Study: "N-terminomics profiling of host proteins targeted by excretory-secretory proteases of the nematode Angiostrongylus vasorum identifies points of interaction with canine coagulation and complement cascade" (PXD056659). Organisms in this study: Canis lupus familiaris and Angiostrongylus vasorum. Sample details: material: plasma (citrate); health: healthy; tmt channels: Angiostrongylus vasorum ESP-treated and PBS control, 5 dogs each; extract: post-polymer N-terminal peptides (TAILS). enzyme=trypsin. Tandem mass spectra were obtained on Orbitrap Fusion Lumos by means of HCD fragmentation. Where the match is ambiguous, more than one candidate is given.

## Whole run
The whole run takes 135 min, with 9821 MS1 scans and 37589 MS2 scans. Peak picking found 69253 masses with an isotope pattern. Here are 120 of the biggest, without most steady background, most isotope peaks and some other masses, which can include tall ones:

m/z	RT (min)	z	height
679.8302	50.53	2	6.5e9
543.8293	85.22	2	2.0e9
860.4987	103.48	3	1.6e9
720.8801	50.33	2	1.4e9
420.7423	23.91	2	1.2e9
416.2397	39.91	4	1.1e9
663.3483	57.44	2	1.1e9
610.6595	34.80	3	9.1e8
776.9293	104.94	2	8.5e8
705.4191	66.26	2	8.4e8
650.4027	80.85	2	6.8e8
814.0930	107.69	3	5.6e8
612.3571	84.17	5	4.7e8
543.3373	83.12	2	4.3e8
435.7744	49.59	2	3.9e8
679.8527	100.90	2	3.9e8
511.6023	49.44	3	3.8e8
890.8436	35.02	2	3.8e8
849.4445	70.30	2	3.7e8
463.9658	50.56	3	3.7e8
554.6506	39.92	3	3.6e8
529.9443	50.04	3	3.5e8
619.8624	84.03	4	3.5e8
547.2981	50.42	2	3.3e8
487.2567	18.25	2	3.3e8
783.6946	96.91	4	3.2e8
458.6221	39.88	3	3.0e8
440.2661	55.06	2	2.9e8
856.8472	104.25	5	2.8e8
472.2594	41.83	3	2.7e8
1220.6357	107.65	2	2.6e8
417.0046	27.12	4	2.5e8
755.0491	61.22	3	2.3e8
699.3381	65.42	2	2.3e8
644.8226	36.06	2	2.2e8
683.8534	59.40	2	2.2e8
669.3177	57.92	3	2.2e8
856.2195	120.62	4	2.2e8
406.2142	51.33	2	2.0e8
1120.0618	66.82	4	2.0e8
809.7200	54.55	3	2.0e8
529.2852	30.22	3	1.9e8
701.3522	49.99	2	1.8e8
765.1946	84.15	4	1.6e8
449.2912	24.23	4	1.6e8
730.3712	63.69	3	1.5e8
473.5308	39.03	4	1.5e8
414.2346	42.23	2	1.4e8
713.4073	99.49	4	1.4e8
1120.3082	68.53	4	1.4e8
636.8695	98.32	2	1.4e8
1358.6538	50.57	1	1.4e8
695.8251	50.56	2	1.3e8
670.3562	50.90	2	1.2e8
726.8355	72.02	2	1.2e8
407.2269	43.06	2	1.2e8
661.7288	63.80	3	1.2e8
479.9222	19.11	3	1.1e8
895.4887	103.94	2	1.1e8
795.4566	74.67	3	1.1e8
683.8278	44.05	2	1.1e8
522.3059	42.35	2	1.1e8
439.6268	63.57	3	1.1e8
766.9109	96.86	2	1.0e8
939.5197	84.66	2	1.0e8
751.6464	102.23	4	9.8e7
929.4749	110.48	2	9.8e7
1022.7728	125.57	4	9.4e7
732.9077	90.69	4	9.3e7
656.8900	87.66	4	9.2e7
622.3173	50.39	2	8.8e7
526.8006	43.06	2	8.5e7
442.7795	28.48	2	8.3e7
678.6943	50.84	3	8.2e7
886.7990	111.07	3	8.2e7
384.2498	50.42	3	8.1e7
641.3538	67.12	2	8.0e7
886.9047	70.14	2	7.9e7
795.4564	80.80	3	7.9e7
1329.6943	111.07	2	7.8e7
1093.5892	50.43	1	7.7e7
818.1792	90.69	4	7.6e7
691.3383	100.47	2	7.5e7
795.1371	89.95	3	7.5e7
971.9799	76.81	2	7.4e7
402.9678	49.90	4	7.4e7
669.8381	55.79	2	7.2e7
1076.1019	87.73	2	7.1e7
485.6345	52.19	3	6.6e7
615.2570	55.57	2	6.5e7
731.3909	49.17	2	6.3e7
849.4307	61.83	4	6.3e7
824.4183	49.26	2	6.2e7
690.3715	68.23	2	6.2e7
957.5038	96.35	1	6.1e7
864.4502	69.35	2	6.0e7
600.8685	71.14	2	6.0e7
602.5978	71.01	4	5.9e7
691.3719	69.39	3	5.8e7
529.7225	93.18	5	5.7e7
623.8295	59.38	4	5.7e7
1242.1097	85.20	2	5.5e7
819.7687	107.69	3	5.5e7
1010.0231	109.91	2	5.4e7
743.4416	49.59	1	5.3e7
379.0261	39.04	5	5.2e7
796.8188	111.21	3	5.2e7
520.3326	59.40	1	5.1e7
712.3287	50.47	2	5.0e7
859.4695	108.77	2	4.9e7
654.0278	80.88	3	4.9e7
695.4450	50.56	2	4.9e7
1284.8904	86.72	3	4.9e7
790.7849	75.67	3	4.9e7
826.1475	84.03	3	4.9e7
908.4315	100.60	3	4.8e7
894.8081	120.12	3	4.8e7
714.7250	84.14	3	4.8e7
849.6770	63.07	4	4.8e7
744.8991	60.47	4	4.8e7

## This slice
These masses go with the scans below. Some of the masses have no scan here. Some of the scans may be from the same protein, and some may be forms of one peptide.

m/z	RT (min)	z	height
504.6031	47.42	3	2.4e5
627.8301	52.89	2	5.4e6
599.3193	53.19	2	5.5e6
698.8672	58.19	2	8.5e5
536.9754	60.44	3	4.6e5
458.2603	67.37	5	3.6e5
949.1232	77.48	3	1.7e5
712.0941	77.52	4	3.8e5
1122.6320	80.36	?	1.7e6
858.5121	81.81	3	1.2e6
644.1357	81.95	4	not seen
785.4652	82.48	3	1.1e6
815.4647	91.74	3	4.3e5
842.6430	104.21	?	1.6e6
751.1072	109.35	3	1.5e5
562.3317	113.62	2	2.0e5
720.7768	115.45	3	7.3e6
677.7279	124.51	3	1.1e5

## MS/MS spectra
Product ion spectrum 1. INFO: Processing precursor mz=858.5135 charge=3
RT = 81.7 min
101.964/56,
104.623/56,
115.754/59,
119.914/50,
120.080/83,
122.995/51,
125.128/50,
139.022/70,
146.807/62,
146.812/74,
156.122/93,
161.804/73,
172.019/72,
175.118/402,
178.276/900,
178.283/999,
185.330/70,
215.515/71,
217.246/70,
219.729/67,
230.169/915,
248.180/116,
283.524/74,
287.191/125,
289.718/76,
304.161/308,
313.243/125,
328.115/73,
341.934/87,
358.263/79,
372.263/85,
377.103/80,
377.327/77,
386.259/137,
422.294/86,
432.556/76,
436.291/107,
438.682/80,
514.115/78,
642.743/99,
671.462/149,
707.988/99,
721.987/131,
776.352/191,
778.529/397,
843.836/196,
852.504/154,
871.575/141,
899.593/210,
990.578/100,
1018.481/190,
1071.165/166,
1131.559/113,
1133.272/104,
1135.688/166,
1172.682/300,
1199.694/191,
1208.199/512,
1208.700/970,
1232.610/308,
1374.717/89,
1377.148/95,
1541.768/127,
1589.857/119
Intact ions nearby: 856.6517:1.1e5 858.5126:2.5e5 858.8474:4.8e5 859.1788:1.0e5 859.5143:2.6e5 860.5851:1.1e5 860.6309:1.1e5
Labelled peaks: {"175.118": "y1+", "304.161": "y2+", "776.352": "y6+", "1018.481": "y8+", "1131.559": "y9+", "1232.610": "y10+", "1589.857": "y11+", "287.191": "b1+", "386.259": "b2+", "372.263": "b3++", "871.575": "b4+", "436.291": "b4++", "671.462": "b6++", "721.987": "b7++", "778.529": "b8++", "899.593": "b10++", "1071.165": "b13++", "1135.688": "b14++", "358.263": "a2+", "852.504": "precursor-H2O+++", "230.169": "whole tag"}
Likeliest peptide: [TMT6plex]-GVK[TMT6plex]QIK[TMT6plex]TLIEQTNEER
Reliability: almost certain, 99%
Close rivals: none in contention
Source protein: Clusterin (CLU, P25473, Canis lupus)

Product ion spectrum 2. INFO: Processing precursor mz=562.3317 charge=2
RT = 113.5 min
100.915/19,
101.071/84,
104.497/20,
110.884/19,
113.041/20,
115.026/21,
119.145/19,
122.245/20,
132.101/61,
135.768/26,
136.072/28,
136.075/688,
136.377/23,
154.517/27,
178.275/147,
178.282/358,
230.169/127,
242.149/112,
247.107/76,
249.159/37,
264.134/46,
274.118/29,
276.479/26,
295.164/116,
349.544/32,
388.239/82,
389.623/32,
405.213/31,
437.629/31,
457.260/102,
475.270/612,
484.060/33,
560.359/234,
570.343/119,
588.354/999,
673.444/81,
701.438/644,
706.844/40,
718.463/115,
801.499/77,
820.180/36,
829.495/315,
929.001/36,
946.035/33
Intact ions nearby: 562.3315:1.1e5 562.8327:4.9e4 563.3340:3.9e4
Labelled peaks: {"132.101": "y1+", "295.164": "y2+", "388.239": "b2+", "475.270": "b3+", "588.354": "b4+", "701.438": "b5+", "829.495": "b6+", "405.213": "y3-H2O+", "457.260": "b3-H2O+", "570.343": "b4-H2O+", "560.359": "a4+", "673.444": "a5+", "801.499": "a6+", "242.149": "LQ internal", "101.071": "Imm-Q", "136.075": "Imm-Y", "230.169": "whole tag"}
Likeliest peptide: [TMT6plex]-SASILQYL
Reliability: almost certain, 99%
Close rivals: none in contention
Source protein: Coagulation factor IX (F9, P19540, Canis lupus)

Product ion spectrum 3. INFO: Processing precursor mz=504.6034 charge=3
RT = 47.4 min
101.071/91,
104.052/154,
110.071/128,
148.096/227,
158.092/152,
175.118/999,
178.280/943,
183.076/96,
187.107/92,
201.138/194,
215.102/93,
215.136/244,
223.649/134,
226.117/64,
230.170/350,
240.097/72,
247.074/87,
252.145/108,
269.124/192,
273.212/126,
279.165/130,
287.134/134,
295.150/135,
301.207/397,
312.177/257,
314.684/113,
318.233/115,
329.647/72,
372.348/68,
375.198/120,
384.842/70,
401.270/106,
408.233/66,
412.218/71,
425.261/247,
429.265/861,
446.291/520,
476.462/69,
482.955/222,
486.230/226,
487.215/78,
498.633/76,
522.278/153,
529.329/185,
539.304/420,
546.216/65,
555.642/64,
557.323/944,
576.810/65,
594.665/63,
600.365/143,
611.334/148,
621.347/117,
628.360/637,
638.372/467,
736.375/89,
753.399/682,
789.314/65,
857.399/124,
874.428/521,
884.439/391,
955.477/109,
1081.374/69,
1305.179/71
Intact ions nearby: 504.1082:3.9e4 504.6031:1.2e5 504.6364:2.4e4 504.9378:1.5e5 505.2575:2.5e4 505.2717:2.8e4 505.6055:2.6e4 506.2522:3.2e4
Labelled peaks: {"175.118": "y1+", "312.177": "y2+", "425.261": "y3+", "539.304": "y4+", "638.372": "y5+", "753.399": "y6+", "884.439": "y7+", "955.477": "y8+", "301.207": "b1+", "429.265": "b2+", "557.323": "b3+", "628.360": "b4+", "874.428": "b6+", "158.092": "y1-NH3+", "295.150": "y2-NH3+", "408.233": "y3-NH3+", "522.278": "y4-NH3+", "621.347": "y5-NH3+", "736.375": "y6-NH3+", "611.334": "b4-NH3+", "857.399": "b6-NH3+", "273.212": "a1+", "401.270": "a2+", "529.329": "a3+", "600.365": "a4+", "187.107": "DV-CO internal", "215.102": "DV internal", "247.074": "MD internal", "101.071": "Imm-Q", "104.052": "Imm-M", "110.071": "Imm-H", "230.170": "whole tag"}
Likeliest peptide: [TMT6plex]-AQQAMDVNLHR
Reliability: almost certain, 99%
Close rivals: none in contention
Source protein: Clusterin (CLU, P25473, Canis lupus)

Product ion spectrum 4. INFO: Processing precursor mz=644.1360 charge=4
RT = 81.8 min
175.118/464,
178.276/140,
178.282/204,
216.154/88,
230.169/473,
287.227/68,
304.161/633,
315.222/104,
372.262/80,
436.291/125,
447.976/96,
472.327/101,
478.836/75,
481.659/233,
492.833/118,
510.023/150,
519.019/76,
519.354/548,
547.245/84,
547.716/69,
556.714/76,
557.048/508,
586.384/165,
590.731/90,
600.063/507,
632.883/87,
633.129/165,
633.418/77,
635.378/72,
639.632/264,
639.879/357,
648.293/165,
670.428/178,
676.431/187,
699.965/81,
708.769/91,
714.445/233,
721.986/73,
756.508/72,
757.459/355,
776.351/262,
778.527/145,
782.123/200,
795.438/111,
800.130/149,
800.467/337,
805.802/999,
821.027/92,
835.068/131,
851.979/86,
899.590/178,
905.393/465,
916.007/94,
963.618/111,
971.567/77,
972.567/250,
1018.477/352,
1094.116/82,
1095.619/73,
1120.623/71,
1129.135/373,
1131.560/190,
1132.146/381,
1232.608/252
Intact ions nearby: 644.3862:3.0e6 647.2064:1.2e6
Same neutral mass as scan 1, at another charge and at about the same time. The peaks in common include scan 1's b8++, b10++, y1+, y2+, y6+, y8+, y9+ and y10+.
Labelled peaks: {"175.118": "y1+", "304.161": "y2+", "547.245": "y4+", "648.293": "y5+", "776.351": "y6+", "905.393": "y7+", "1018.477": "y8+", "1131.560": "y9+", "1232.608": "y10+", "795.438": "y11++", "851.979": "y12++", "916.007": "y13++", "372.262": "b3++", "436.291": "b4++", "492.833": "b5++", "447.976": "b6+++", "721.986": "b7++", "481.659": "b7+++", "778.527": "b8++", "519.354": "b8+++", "835.068": "b9++", "557.048": "b9+++", "899.590": "b10++", "600.063": "b10+++", "963.618": "b11++", "676.431": "b12+++", "714.445": "b13+++", "757.459": "b14+++", "800.467": "b15+++", "639.632": "precursor-H2O++++", "639.879": "precursor-NH3++++", "230.169": "whole tag"}
Likeliest peptide: [TMT6plex]-GVK[TMT6plex]QIK[TMT6plex]TLIEQTNEER
Reliability: almost certain, 99%
Close rivals: none in contention
Source protein: Clusterin (CLU, P25473, Canis lupus)

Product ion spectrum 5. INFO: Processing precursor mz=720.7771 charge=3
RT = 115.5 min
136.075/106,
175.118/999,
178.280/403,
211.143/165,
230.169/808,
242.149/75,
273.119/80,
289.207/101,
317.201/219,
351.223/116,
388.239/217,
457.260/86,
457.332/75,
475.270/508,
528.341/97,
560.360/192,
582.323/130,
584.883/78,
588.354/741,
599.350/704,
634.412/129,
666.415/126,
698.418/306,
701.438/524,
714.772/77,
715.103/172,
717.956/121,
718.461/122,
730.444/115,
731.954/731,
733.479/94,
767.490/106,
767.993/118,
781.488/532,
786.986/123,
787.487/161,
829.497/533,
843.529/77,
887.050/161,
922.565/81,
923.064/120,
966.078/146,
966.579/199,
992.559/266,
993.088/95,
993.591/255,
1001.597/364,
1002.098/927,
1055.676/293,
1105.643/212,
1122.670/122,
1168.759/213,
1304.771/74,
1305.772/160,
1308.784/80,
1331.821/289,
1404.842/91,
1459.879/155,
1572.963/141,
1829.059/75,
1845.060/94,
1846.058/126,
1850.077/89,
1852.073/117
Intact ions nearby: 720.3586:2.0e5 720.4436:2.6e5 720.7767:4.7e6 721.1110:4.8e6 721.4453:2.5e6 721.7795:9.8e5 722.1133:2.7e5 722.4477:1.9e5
Relative to scan 2, this peptide measures about 1036.66 Da heavier. Recurring here: scan 2's b2+, b3+, b4+, b5+ and b6+. Shifted by that mass: scan 2's y1+ to 1168.759 (y8+ here), y2+ to 1331.821 (y9+ here).
Labelled peaks: {"175.118": "y1+", "599.350": "y5+", "698.418": "y6+", "1055.676": "y7+", "528.341": "y7++", "1168.759": "y8+", "584.883": "y8++", "1331.821": "y9+", "666.415": "y9++", "1459.879": "y10+", "730.444": "y10++", "1572.963": "y11+", "786.986": "y11++", "843.529": "y12++", "887.050": "y13++", "922.565": "y14++", "317.201": "b1+", "388.239": "b2+", "475.270": "b3+", "588.354": "b4+", "701.438": "b5+", "829.497": "b6+", "992.559": "b7+", "1105.643": "b8+", "731.954": "b9++", "781.488": "b10++", "273.119": "y2-NH3+", "582.323": "y5-NH3+", "457.260": "b3-H2O+", "289.207": "a1+", "560.360": "a4+", "714.772": "precursor-H2O+++", "715.103": "precursor-NH3+++", "211.143": "PL internal", "242.149": "LQ internal", "457.332": "K[TMT6plex]V internal", "634.412": "YLK[TMT6plex] internal", "733.479": "YLK[TMT6plex]V internal", "136.075": "Imm-Y", "230.169": "whole tag", "787.487": "y11++ 13C", "923.064": "y14++ 13C"}
Likeliest peptide: [TMT6plex]-SASILQYLK[TMT6plex]VPLVDR
Reliability: almost certain, 99%
Close rivals: none in contention
Source protein: Coagulation factor IX (F9, P19540, Canis lupus)

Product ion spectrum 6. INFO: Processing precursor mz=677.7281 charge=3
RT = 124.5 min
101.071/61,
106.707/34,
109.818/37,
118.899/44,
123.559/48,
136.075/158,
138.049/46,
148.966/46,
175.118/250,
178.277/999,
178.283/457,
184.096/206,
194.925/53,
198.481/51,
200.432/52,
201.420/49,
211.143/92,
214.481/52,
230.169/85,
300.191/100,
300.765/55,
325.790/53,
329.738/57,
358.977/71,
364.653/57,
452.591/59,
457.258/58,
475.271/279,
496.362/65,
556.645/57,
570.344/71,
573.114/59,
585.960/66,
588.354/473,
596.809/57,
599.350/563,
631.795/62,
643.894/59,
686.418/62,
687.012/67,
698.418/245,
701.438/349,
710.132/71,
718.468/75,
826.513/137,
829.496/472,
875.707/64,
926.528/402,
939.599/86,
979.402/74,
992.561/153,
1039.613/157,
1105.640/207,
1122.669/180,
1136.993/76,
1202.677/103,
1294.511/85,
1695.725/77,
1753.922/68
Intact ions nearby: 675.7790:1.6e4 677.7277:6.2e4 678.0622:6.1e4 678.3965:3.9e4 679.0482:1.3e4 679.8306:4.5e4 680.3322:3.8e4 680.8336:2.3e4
Against scan 5, this peptide measures about 129.15 Da lighter. The peaks in common include that scan's b4+, b5+, b6+, b7+, b8+, y1+, y5+ and y6+. Shifted by that mass: that scan's y7+ to 926.528, y8+ to 1039.613, y9+ to 1202.677.
Labelled peaks: {"175.118": "y1+", "599.350": "y5+", "698.418": "y6+", "926.528": "y7+", "1039.613": "y8+", "1202.677": "y9+", "475.271": "b3+", "588.354": "b4+", "701.438": "b5+", "829.496": "b6+", "992.561": "b7+", "1105.640": "b8+", "457.258": "b3-H2O+", "570.344": "b4-H2O+", "211.143": "PL internal", "101.071": "Imm-Q", "136.075": "Imm-Y", "230.169": "whole tag"}
Likeliest peptide: [TMT6plex]-SASILQYLK[Succinyl]VPLVDR
Reliability: highly likely, 90%
Close rivals: none in contention
Source protein: Coagulation factor IX (F9, P19540, Canis lupus)

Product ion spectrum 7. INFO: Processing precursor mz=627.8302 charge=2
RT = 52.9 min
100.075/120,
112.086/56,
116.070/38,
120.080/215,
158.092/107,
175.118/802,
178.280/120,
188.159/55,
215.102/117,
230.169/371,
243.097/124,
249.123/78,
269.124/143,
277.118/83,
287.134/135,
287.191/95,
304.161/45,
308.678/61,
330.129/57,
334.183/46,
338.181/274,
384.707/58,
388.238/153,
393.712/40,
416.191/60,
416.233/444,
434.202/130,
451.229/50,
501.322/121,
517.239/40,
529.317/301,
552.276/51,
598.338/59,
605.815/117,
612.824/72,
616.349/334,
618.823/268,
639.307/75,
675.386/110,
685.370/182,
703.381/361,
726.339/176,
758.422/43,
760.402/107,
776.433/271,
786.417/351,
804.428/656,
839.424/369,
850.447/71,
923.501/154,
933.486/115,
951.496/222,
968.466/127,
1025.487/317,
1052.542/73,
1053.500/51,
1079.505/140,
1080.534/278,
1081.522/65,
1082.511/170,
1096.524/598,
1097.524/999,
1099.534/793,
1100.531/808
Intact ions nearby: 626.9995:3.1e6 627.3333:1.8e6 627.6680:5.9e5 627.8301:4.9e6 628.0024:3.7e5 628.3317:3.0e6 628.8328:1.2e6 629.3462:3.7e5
Labelled peaks: {"175.118": "y1+", "304.161": "y2+", "451.229": "y3+", "552.276": "y4+", "639.307": "y5+", "726.339": "y6+", "839.424": "y7+", "968.466": "y8+", "287.191": "b1+", "416.233": "b2+", "529.317": "b3+", "616.349": "b4+", "703.381": "b5+", "804.428": "b6+", "951.496": "b7+", "1080.534": "b8+", "158.092": "y1-NH3+", "287.134": "y2-NH3+", "434.202": "y3-NH3+", "598.338": "b4-H2O+", "685.370": "b5-H2O+", "786.417": "b6-H2O+", "933.486": "b7-H2O+", "388.238": "a2+", "501.322": "a3+", "675.386": "a5+", "776.433": "a6+", "923.501": "a7+", "1052.542": "a8+", "618.823": "precursor-H2O++", "249.123": "TF internal", "277.118": "FE internal", "112.086": "Imm-R-NH3", "120.080": "Imm-F", "230.169": "whole tag"}
Likeliest peptide: [TMT6plex]-GEISSTFER
Reliability: almost certain, 99%
Close rivals: none in contention
Source protein: Apolipoprotein C-I (APOC1, P56595, Canis lupus)

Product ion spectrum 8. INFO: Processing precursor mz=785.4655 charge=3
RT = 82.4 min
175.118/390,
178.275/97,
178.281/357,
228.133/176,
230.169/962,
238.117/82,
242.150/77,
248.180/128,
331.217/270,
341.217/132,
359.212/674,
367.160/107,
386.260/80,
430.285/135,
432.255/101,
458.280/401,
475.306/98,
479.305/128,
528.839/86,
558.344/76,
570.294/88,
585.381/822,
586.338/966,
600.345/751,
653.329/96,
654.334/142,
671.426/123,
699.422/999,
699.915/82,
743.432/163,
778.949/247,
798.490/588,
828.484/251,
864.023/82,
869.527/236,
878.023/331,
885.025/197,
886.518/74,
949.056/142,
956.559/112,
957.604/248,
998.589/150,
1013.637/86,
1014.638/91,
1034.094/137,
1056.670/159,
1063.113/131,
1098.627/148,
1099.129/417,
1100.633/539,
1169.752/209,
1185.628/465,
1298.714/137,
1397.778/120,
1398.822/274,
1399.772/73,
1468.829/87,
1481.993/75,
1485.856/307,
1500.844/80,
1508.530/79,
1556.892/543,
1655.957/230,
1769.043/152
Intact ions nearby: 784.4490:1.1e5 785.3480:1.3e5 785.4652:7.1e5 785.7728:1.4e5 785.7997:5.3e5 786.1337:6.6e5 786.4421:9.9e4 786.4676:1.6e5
Labelled peaks: {"175.118": "y1+", "432.255": "y4+", "600.345": "y6+", "957.604": "y7+", "479.305": "y7++", "1056.670": "y8+", "528.839": "y8++", "1169.752": "y9+", "585.381": "y9++", "1398.822": "y12+", "699.915": "y12++", "1485.856": "y13+", "743.432": "y13++", "1556.892": "y14+", "778.949": "y14++", "1655.957": "y15+", "828.484": "y15++", "1769.043": "y16+", "885.025": "y16++", "949.056": "y17++", "998.589": "y18++", "359.212": "b1+", "458.280": "b2+", "586.338": "b3+", "699.422": "b4+", "798.490": "b5+", "869.527": "b6+", "956.559": "b7+", "1185.628": "b10+", "1298.714": "b11+", "1397.778": "b12+", "878.023": "b13++", "1034.094": "b17++", "1468.829": "y13-NH3+", "331.217": "a1+", "430.285": "a2+", "558.344": "a3+", "671.426": "a4+", "228.133": "VQ internal", "242.150": "QL internal", "341.217": "VQL internal", "230.169": "whole tag"}
Likeliest peptide: [TMT6plex]-EVQLVASGGDLVK[TMT6plex]PAGSLR
Reliability: more likely than not, 75%
Close rivals: anything else [less likely, 25%]

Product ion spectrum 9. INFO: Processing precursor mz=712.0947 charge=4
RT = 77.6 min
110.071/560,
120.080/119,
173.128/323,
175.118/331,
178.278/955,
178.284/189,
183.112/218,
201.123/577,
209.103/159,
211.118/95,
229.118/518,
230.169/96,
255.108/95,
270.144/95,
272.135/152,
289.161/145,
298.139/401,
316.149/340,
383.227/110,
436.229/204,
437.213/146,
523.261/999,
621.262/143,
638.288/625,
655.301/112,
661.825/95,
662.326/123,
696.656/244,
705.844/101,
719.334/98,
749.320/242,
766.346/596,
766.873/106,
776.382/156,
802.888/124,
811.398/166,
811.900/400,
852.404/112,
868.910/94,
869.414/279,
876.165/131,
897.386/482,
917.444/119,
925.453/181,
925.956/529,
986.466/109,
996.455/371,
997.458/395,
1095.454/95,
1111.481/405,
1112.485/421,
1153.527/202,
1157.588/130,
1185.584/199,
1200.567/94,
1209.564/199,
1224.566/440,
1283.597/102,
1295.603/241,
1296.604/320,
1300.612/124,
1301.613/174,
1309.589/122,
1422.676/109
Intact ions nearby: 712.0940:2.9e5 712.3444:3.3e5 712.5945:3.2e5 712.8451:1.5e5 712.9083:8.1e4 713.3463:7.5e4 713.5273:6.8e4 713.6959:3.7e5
Labelled peaks: {"175.118": "y1+", "289.161": "y2+", "436.229": "y3+", "523.261": "y4+", "638.288": "y5+", "766.346": "y6+", "897.386": "y7+", "996.455": "y8+", "1111.481": "y9+", "1224.566": "y10+", "1295.603": "y11+", "229.118": "b2+", "316.149": "b3+", "811.398": "b14++", "925.453": "b16++", "272.135": "y2-NH3+", "621.262": "y5-NH3+", "749.320": "y6-NH3+", "1300.612": "y22-NH3++", "298.139": "b3-H2O+", "766.873": "b13-H2O++", "802.888": "b14-NH3++", "1153.527": "b20-NH3++", "201.123": "a2+", "209.103": "HA internal", "437.213": "HALD internal", "110.071": "Imm-H", "120.080": "Imm-F", "997.458": "y8+ 13C", "1112.485": "y9+ 13C", "1296.604": "y11+ 13C"}
Likeliest peptide: IDSLLENDRQQTHALDVMQDSFNR
Reliability: almost certain, 99%
Close rivals: none in contention
Source protein: Clusterin (CLU, P25473, Canis lupus)

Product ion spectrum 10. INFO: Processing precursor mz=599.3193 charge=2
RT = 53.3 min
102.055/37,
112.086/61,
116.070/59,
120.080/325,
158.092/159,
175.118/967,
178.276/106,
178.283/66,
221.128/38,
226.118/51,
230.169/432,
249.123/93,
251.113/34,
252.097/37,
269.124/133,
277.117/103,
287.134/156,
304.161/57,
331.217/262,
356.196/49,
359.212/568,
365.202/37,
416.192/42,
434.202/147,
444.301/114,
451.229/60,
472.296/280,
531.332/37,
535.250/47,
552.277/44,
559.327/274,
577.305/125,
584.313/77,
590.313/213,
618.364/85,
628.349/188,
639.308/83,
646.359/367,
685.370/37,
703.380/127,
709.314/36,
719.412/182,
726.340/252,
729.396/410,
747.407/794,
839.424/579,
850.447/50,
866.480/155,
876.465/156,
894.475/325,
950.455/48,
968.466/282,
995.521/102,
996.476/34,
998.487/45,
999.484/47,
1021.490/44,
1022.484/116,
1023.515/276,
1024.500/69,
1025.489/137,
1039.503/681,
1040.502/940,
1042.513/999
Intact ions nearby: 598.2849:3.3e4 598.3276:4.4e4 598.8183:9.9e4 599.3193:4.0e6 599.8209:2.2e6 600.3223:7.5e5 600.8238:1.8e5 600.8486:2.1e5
Against scan 7, the neutral mass is about 57.02 Da lighter. Recurring here: scan 7's y1+, y2+, y3+, y4+, y5+, y6+ and y7+. Shifted by that mass: scan 7's b2+ to 359.212 (b1+ here), b3+ to 472.296 (b2+ here), b4+ to 559.327 (b3+ here), b5+ to 646.359 (b4+ here), b6+ to 747.407 (b5+ here).
Labelled peaks: {"175.118": "y1+", "304.161": "y2+", "451.229": "y3+", "552.277": "y4+", "639.308": "y5+", "726.340": "y6+", "839.424": "y7+", "359.212": "b1+", "472.296": "b2+", "559.327": "b3+", "646.359": "b4+", "747.407": "b5+", "894.475": "b6+", "1023.515": "b7+", "158.092": "y1-NH3+", "287.134": "y2-NH3+", "434.202": "y3-NH3+", "535.250": "y4-NH3+", "709.314": "y6-NH3+", "628.349": "b4-H2O+", "729.396": "b5-H2O+", "876.465": "b6-H2O+", "331.217": "a1+", "444.301": "a2+", "531.332": "a3+", "618.364": "a4+", "719.412": "a5+", "866.480": "a6+", "995.521": "a7+", "590.313": "precursor-H2O++", "221.128": "TF-CO internal", "249.123": "TF internal", "277.117": "FE internal", "102.055": "Imm-E", "112.086": "Imm-R-NH3", "120.080": "Imm-F", "230.169": "whole tag"}
Likeliest peptide: [TMT6plex]-EISSTFER
Reliability: almost certain, 99%
Close rivals: none in contention
Source protein: Apolipoprotein C-I (APOC1, P56595, Canis lupus)

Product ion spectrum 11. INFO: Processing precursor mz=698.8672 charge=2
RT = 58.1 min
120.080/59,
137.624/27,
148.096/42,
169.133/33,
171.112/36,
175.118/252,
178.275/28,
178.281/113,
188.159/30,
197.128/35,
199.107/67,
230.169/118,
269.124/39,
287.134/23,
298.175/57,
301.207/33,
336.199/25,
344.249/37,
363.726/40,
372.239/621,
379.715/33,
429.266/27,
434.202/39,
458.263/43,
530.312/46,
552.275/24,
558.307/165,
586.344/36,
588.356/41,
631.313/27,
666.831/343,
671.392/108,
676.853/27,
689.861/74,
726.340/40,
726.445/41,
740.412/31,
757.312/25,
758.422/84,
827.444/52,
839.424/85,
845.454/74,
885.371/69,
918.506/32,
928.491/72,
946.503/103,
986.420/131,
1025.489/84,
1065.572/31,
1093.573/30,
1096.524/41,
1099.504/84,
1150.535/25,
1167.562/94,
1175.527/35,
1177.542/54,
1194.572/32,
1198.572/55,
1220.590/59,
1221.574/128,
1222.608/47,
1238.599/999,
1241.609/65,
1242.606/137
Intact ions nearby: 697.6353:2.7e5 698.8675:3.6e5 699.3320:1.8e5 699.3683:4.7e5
Relative to scan 7, this peptide measures about 142.07 Da heavier. Shared peaks include that scan's y1+, y4+, y6+ and y7+. Shifted by that mass: that scan's b1+ to 429.266 (b3+ here), b2+ to 558.307 (b4+ here), b3+ to 671.392 (b5+ here), b4+ to 758.422 (b6+ here), b5+ to 845.454 (b7+ here).
Labelled peaks: {"175.118": "y1+", "552.275": "y4+", "726.340": "y6+", "839.424": "y7+", "1025.489": "y9+", "1096.524": "y10+", "301.207": "b1+", "372.239": "b2+", "429.266": "b3+", "558.307": "b4+", "671.392": "b5+", "758.422": "b6+", "845.454": "b7+", "946.503": "b8+", "1093.573": "b9+", "1222.608": "b10+", "287.134": "y2-NH3+", "434.202": "y3-NH3+", "740.412": "b6-H2O+", "827.444": "b7-H2O+", "928.491": "b8-H2O+", "344.249": "a2+", "530.312": "a4+", "918.506": "a8+", "1065.572": "a9+", "689.861": "precursor-H2O++", "120.080": "Imm-F", "230.169": "whole tag"}
Likeliest peptide: [TMT6plex]-AAGEISSTFER
Reliability: almost certain, 99%
Close rivals: none in contention
Source protein: Apolipoprotein C-I (APOC1, P56595, Canis lupus)

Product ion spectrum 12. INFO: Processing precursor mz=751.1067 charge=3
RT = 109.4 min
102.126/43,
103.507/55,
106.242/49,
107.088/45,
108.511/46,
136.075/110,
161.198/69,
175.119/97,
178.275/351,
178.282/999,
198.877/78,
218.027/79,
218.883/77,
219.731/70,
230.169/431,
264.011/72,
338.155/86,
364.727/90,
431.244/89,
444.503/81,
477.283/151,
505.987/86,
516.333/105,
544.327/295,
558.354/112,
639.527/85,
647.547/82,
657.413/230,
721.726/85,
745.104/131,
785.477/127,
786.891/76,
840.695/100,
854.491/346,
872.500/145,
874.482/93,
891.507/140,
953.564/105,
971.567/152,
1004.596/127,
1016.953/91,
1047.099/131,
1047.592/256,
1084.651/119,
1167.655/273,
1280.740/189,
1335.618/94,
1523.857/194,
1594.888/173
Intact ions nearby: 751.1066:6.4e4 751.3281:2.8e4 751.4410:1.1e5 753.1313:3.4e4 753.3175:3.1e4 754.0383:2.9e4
Labelled peaks: {"175.119": "y1+", "891.507": "y5+", "1004.596": "y6+", "1167.655": "y7+", "1280.740": "y8+", "1523.857": "y11+", "1594.888": "y12+", "854.491": "y13++", "431.244": "b2+", "544.327": "b3+", "657.413": "b4+", "785.477": "b6+", "872.500": "b7+", "971.567": "b8+", "1084.651": "b9+", "874.482": "y5-NH3+", "953.564": "b8-H2O+", "516.333": "a3+", "745.104": "precursor-H2O+++", "136.075": "Imm-Y", "230.169": "whole tag"}
Likeliest peptide: [TMT6plex]-SNLIAGSVLYIEEK[TMT6plex]TR
Reliability: almost certain, 99%
Close rivals: none in contention
Source protein: Prenylcysteine oxidase 1 (PCYOX1, A0A8C0QQV5, Canis lupus)

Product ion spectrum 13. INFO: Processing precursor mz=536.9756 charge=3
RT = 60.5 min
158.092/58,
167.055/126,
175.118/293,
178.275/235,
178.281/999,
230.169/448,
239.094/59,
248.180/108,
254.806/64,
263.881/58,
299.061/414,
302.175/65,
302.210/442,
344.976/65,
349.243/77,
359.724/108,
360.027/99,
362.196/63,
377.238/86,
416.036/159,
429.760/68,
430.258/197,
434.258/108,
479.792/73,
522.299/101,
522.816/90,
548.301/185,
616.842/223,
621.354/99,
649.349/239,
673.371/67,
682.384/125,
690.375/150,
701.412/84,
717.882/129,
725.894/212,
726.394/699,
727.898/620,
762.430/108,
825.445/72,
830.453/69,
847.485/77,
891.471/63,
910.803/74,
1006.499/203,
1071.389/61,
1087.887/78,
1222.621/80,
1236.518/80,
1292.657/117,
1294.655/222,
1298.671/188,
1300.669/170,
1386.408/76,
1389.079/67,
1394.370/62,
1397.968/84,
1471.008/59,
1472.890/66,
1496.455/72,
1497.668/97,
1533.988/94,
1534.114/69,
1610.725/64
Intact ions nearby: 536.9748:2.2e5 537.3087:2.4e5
Labelled peaks: {"175.118": "y1+", "302.210": "y3++", "359.724": "y4++", "847.485": "y5+", "616.842": "y9++", "377.238": "b1+", "434.258": "b2+", "548.301": "b3+", "649.349": "b4+", "762.430": "b5+", "891.471": "b6+", "1006.499": "b7+", "682.384": "b8++", "158.092": "y1-NH3+", "701.412": "y4-NH3+", "830.453": "y5-NH3+", "522.299": "y7-H2O++", "673.371": "b8-H2O++", "349.243": "a1+", "621.354": "a4+", "230.169": "whole tag"}
Likeliest peptide: [TMT6plex]-FGNTLEDK[TMT6plex]AR
Reliability: almost certain, 99%
Close rivals: none in contention
Source protein: Apolipoprotein C-I (APOC1, P56595, Canis lupus)

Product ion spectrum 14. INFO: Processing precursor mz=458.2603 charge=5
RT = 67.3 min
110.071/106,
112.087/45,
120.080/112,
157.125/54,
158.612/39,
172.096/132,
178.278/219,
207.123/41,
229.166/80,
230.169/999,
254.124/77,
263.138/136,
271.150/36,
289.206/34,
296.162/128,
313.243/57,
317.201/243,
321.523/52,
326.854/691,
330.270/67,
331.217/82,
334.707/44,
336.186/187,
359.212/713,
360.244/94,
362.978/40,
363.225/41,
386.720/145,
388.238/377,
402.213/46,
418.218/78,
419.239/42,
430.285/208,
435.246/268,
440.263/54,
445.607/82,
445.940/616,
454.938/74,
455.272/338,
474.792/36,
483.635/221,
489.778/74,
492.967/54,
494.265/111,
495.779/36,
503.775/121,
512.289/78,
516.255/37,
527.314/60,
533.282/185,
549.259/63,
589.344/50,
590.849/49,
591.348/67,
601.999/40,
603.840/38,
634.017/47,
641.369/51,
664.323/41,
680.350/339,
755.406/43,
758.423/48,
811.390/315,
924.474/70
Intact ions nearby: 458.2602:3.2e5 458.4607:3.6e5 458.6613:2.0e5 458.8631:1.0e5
Labelled peaks: {"263.138": "y2+", "419.239": "y3+", "533.282": "y4+", "680.350": "y5+", "811.390": "y6+", "924.474": "y7+", "641.369": "y8++", "758.423": "y10++", "634.017": "y13+++", "317.201": "b1+", "388.238": "b2+", "386.720": "b5++", "435.246": "b6++", "503.775": "b7++", "336.186": "b7+++", "455.272": "b8+++", "492.967": "b9+++", "402.213": "y3-NH3+", "516.255": "y4-NH3+", "755.406": "b5-NH3+", "289.206": "a1+", "360.244": "a2+", "418.218": "FNR internal", "549.259": "MFNR internal", "110.071": "Imm-H", "112.087": "Imm-R-NH3", "120.080": "Imm-F", "230.169": "whole tag"}
Likeliest peptide: [TMT6plex]-SAPMRPHK[TMT6plex]IMFNRPF
Reliability: almost certain, 99%
Close rivals: none in contention
Source protein: Serpin family A member 5 (A0A8C0N618, Canis lupus)

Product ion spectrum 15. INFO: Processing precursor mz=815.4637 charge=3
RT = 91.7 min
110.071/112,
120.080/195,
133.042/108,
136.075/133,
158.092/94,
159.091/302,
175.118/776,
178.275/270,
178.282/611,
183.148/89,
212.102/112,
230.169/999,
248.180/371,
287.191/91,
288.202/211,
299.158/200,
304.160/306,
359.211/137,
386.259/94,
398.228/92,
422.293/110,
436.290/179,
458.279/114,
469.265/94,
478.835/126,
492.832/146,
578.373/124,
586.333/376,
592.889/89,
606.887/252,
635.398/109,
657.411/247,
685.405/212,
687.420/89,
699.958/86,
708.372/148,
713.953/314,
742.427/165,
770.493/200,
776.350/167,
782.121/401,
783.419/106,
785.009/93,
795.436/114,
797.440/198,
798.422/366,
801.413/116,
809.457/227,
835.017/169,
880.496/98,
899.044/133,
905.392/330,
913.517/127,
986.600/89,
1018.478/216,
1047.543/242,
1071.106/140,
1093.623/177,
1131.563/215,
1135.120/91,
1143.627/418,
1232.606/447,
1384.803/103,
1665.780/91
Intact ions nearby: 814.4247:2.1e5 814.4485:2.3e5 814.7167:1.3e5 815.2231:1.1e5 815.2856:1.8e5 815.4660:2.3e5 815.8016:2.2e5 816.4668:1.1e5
Against scan 4, the neutral mass is about 129.15 Da lighter. Recurring here: scan 4's b5++, y1+, y2+, y6+, y7+, y8+, y9+ and y10+. Moved by the same mass, divided by the ion's charge: scan 4's b7++ to 657.411, b8++ to 713.953, b9++ to 770.493, b10++ to 835.017, b11++ to 899.044.
Labelled peaks: {"175.118": "y1+", "304.160": "y2+", "776.350": "y6+", "905.392": "y7+", "1018.478": "y8+", "1131.563": "y9+", "1232.606": "y10+", "287.191": "b1+", "386.259": "b2+", "436.290": "b4++", "492.832": "b5++", "606.887": "b6++", "657.411": "b7++", "713.953": "b8++", "770.493": "b9++", "835.017": "b10++", "899.044": "b11++", "1071.106": "b14++", "158.092": "y1-NH3+", "809.457": "precursor-H2O+++", "230.169": "whole tag"}
Likeliest peptide: [TMT6plex]-GVK[TMT6plex]QIK[Succinyl]TLIEQTNEER
Reliability: highly likely, 90%
Close rivals: none in contention
Source protein: Clusterin (CLU, P25473, Canis lupus)

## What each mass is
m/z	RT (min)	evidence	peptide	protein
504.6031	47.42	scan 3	[TMT6plex]-AQQAMDVNLHR	CLU
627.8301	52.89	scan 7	[TMT6plex]-GEISSTFER	APOC1
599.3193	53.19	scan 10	[TMT6plex]-EISSTFER	APOC1
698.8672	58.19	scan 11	[TMT6plex]-AAGEISSTFER	APOC1
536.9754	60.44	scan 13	[TMT6plex]-FGNTLEDK[TMT6plex]AR	APOC1
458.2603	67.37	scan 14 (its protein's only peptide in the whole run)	[TMT6plex]-SAPMRPHK[TMT6plex]IMFNRPF	Serpin family A member 5 (A0A8C0N618) (rests on one peptide)
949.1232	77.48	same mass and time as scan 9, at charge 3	IDSLLENDRQQTHALDVMQDSFNR	CLU
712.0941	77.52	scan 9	IDSLLENDRQQTHALDVMQDSFNR	CLU
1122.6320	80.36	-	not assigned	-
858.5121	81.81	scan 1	[TMT6plex]-GVK[TMT6plex]QIK[TMT6plex]TLIEQTNEER	CLU
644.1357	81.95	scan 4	[TMT6plex]-GVK[TMT6plex]QIK[TMT6plex]TLIEQTNEER	CLU
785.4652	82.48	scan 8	[TMT6plex]-EVQLVASGGDLVK[TMT6plex]PAGSLR (uncertain)	-
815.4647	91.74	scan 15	[TMT6plex]-GVK[TMT6plex]QIK[Succinyl]TLIEQTNEER	CLU
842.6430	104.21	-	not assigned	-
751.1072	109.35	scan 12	[TMT6plex]-SNLIAGSVLYIEEK[TMT6plex]TR	PCYOX1
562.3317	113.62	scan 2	[TMT6plex]-SASILQYL	F9
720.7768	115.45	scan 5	[TMT6plex]-SASILQYLK[TMT6plex]VPLVDR	F9
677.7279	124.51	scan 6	[TMT6plex]-SASILQYLK[Succinyl]VPLVDR	F9

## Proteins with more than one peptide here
- Scans 1, 3, 4, 9 and 15: 3 peptides of Clusterin (CLU, P25473, Canis lupus). These scans cover residues 52-67, 159-182 and 253-263 of its 445 residues.
- Scans 2, 5 and 6: 2 peptides of Coagulation factor IX (F9, P19540, Canis lupus). These scans cover residues 356-370 of its 452 residues.
- Scans 7, 10, 11 and 13: 4 peptides of Apolipoprotein C-I (APOC1, P56595, Canis lupus). These scans cover residues 26-36 and 44-53 of its 88 residues.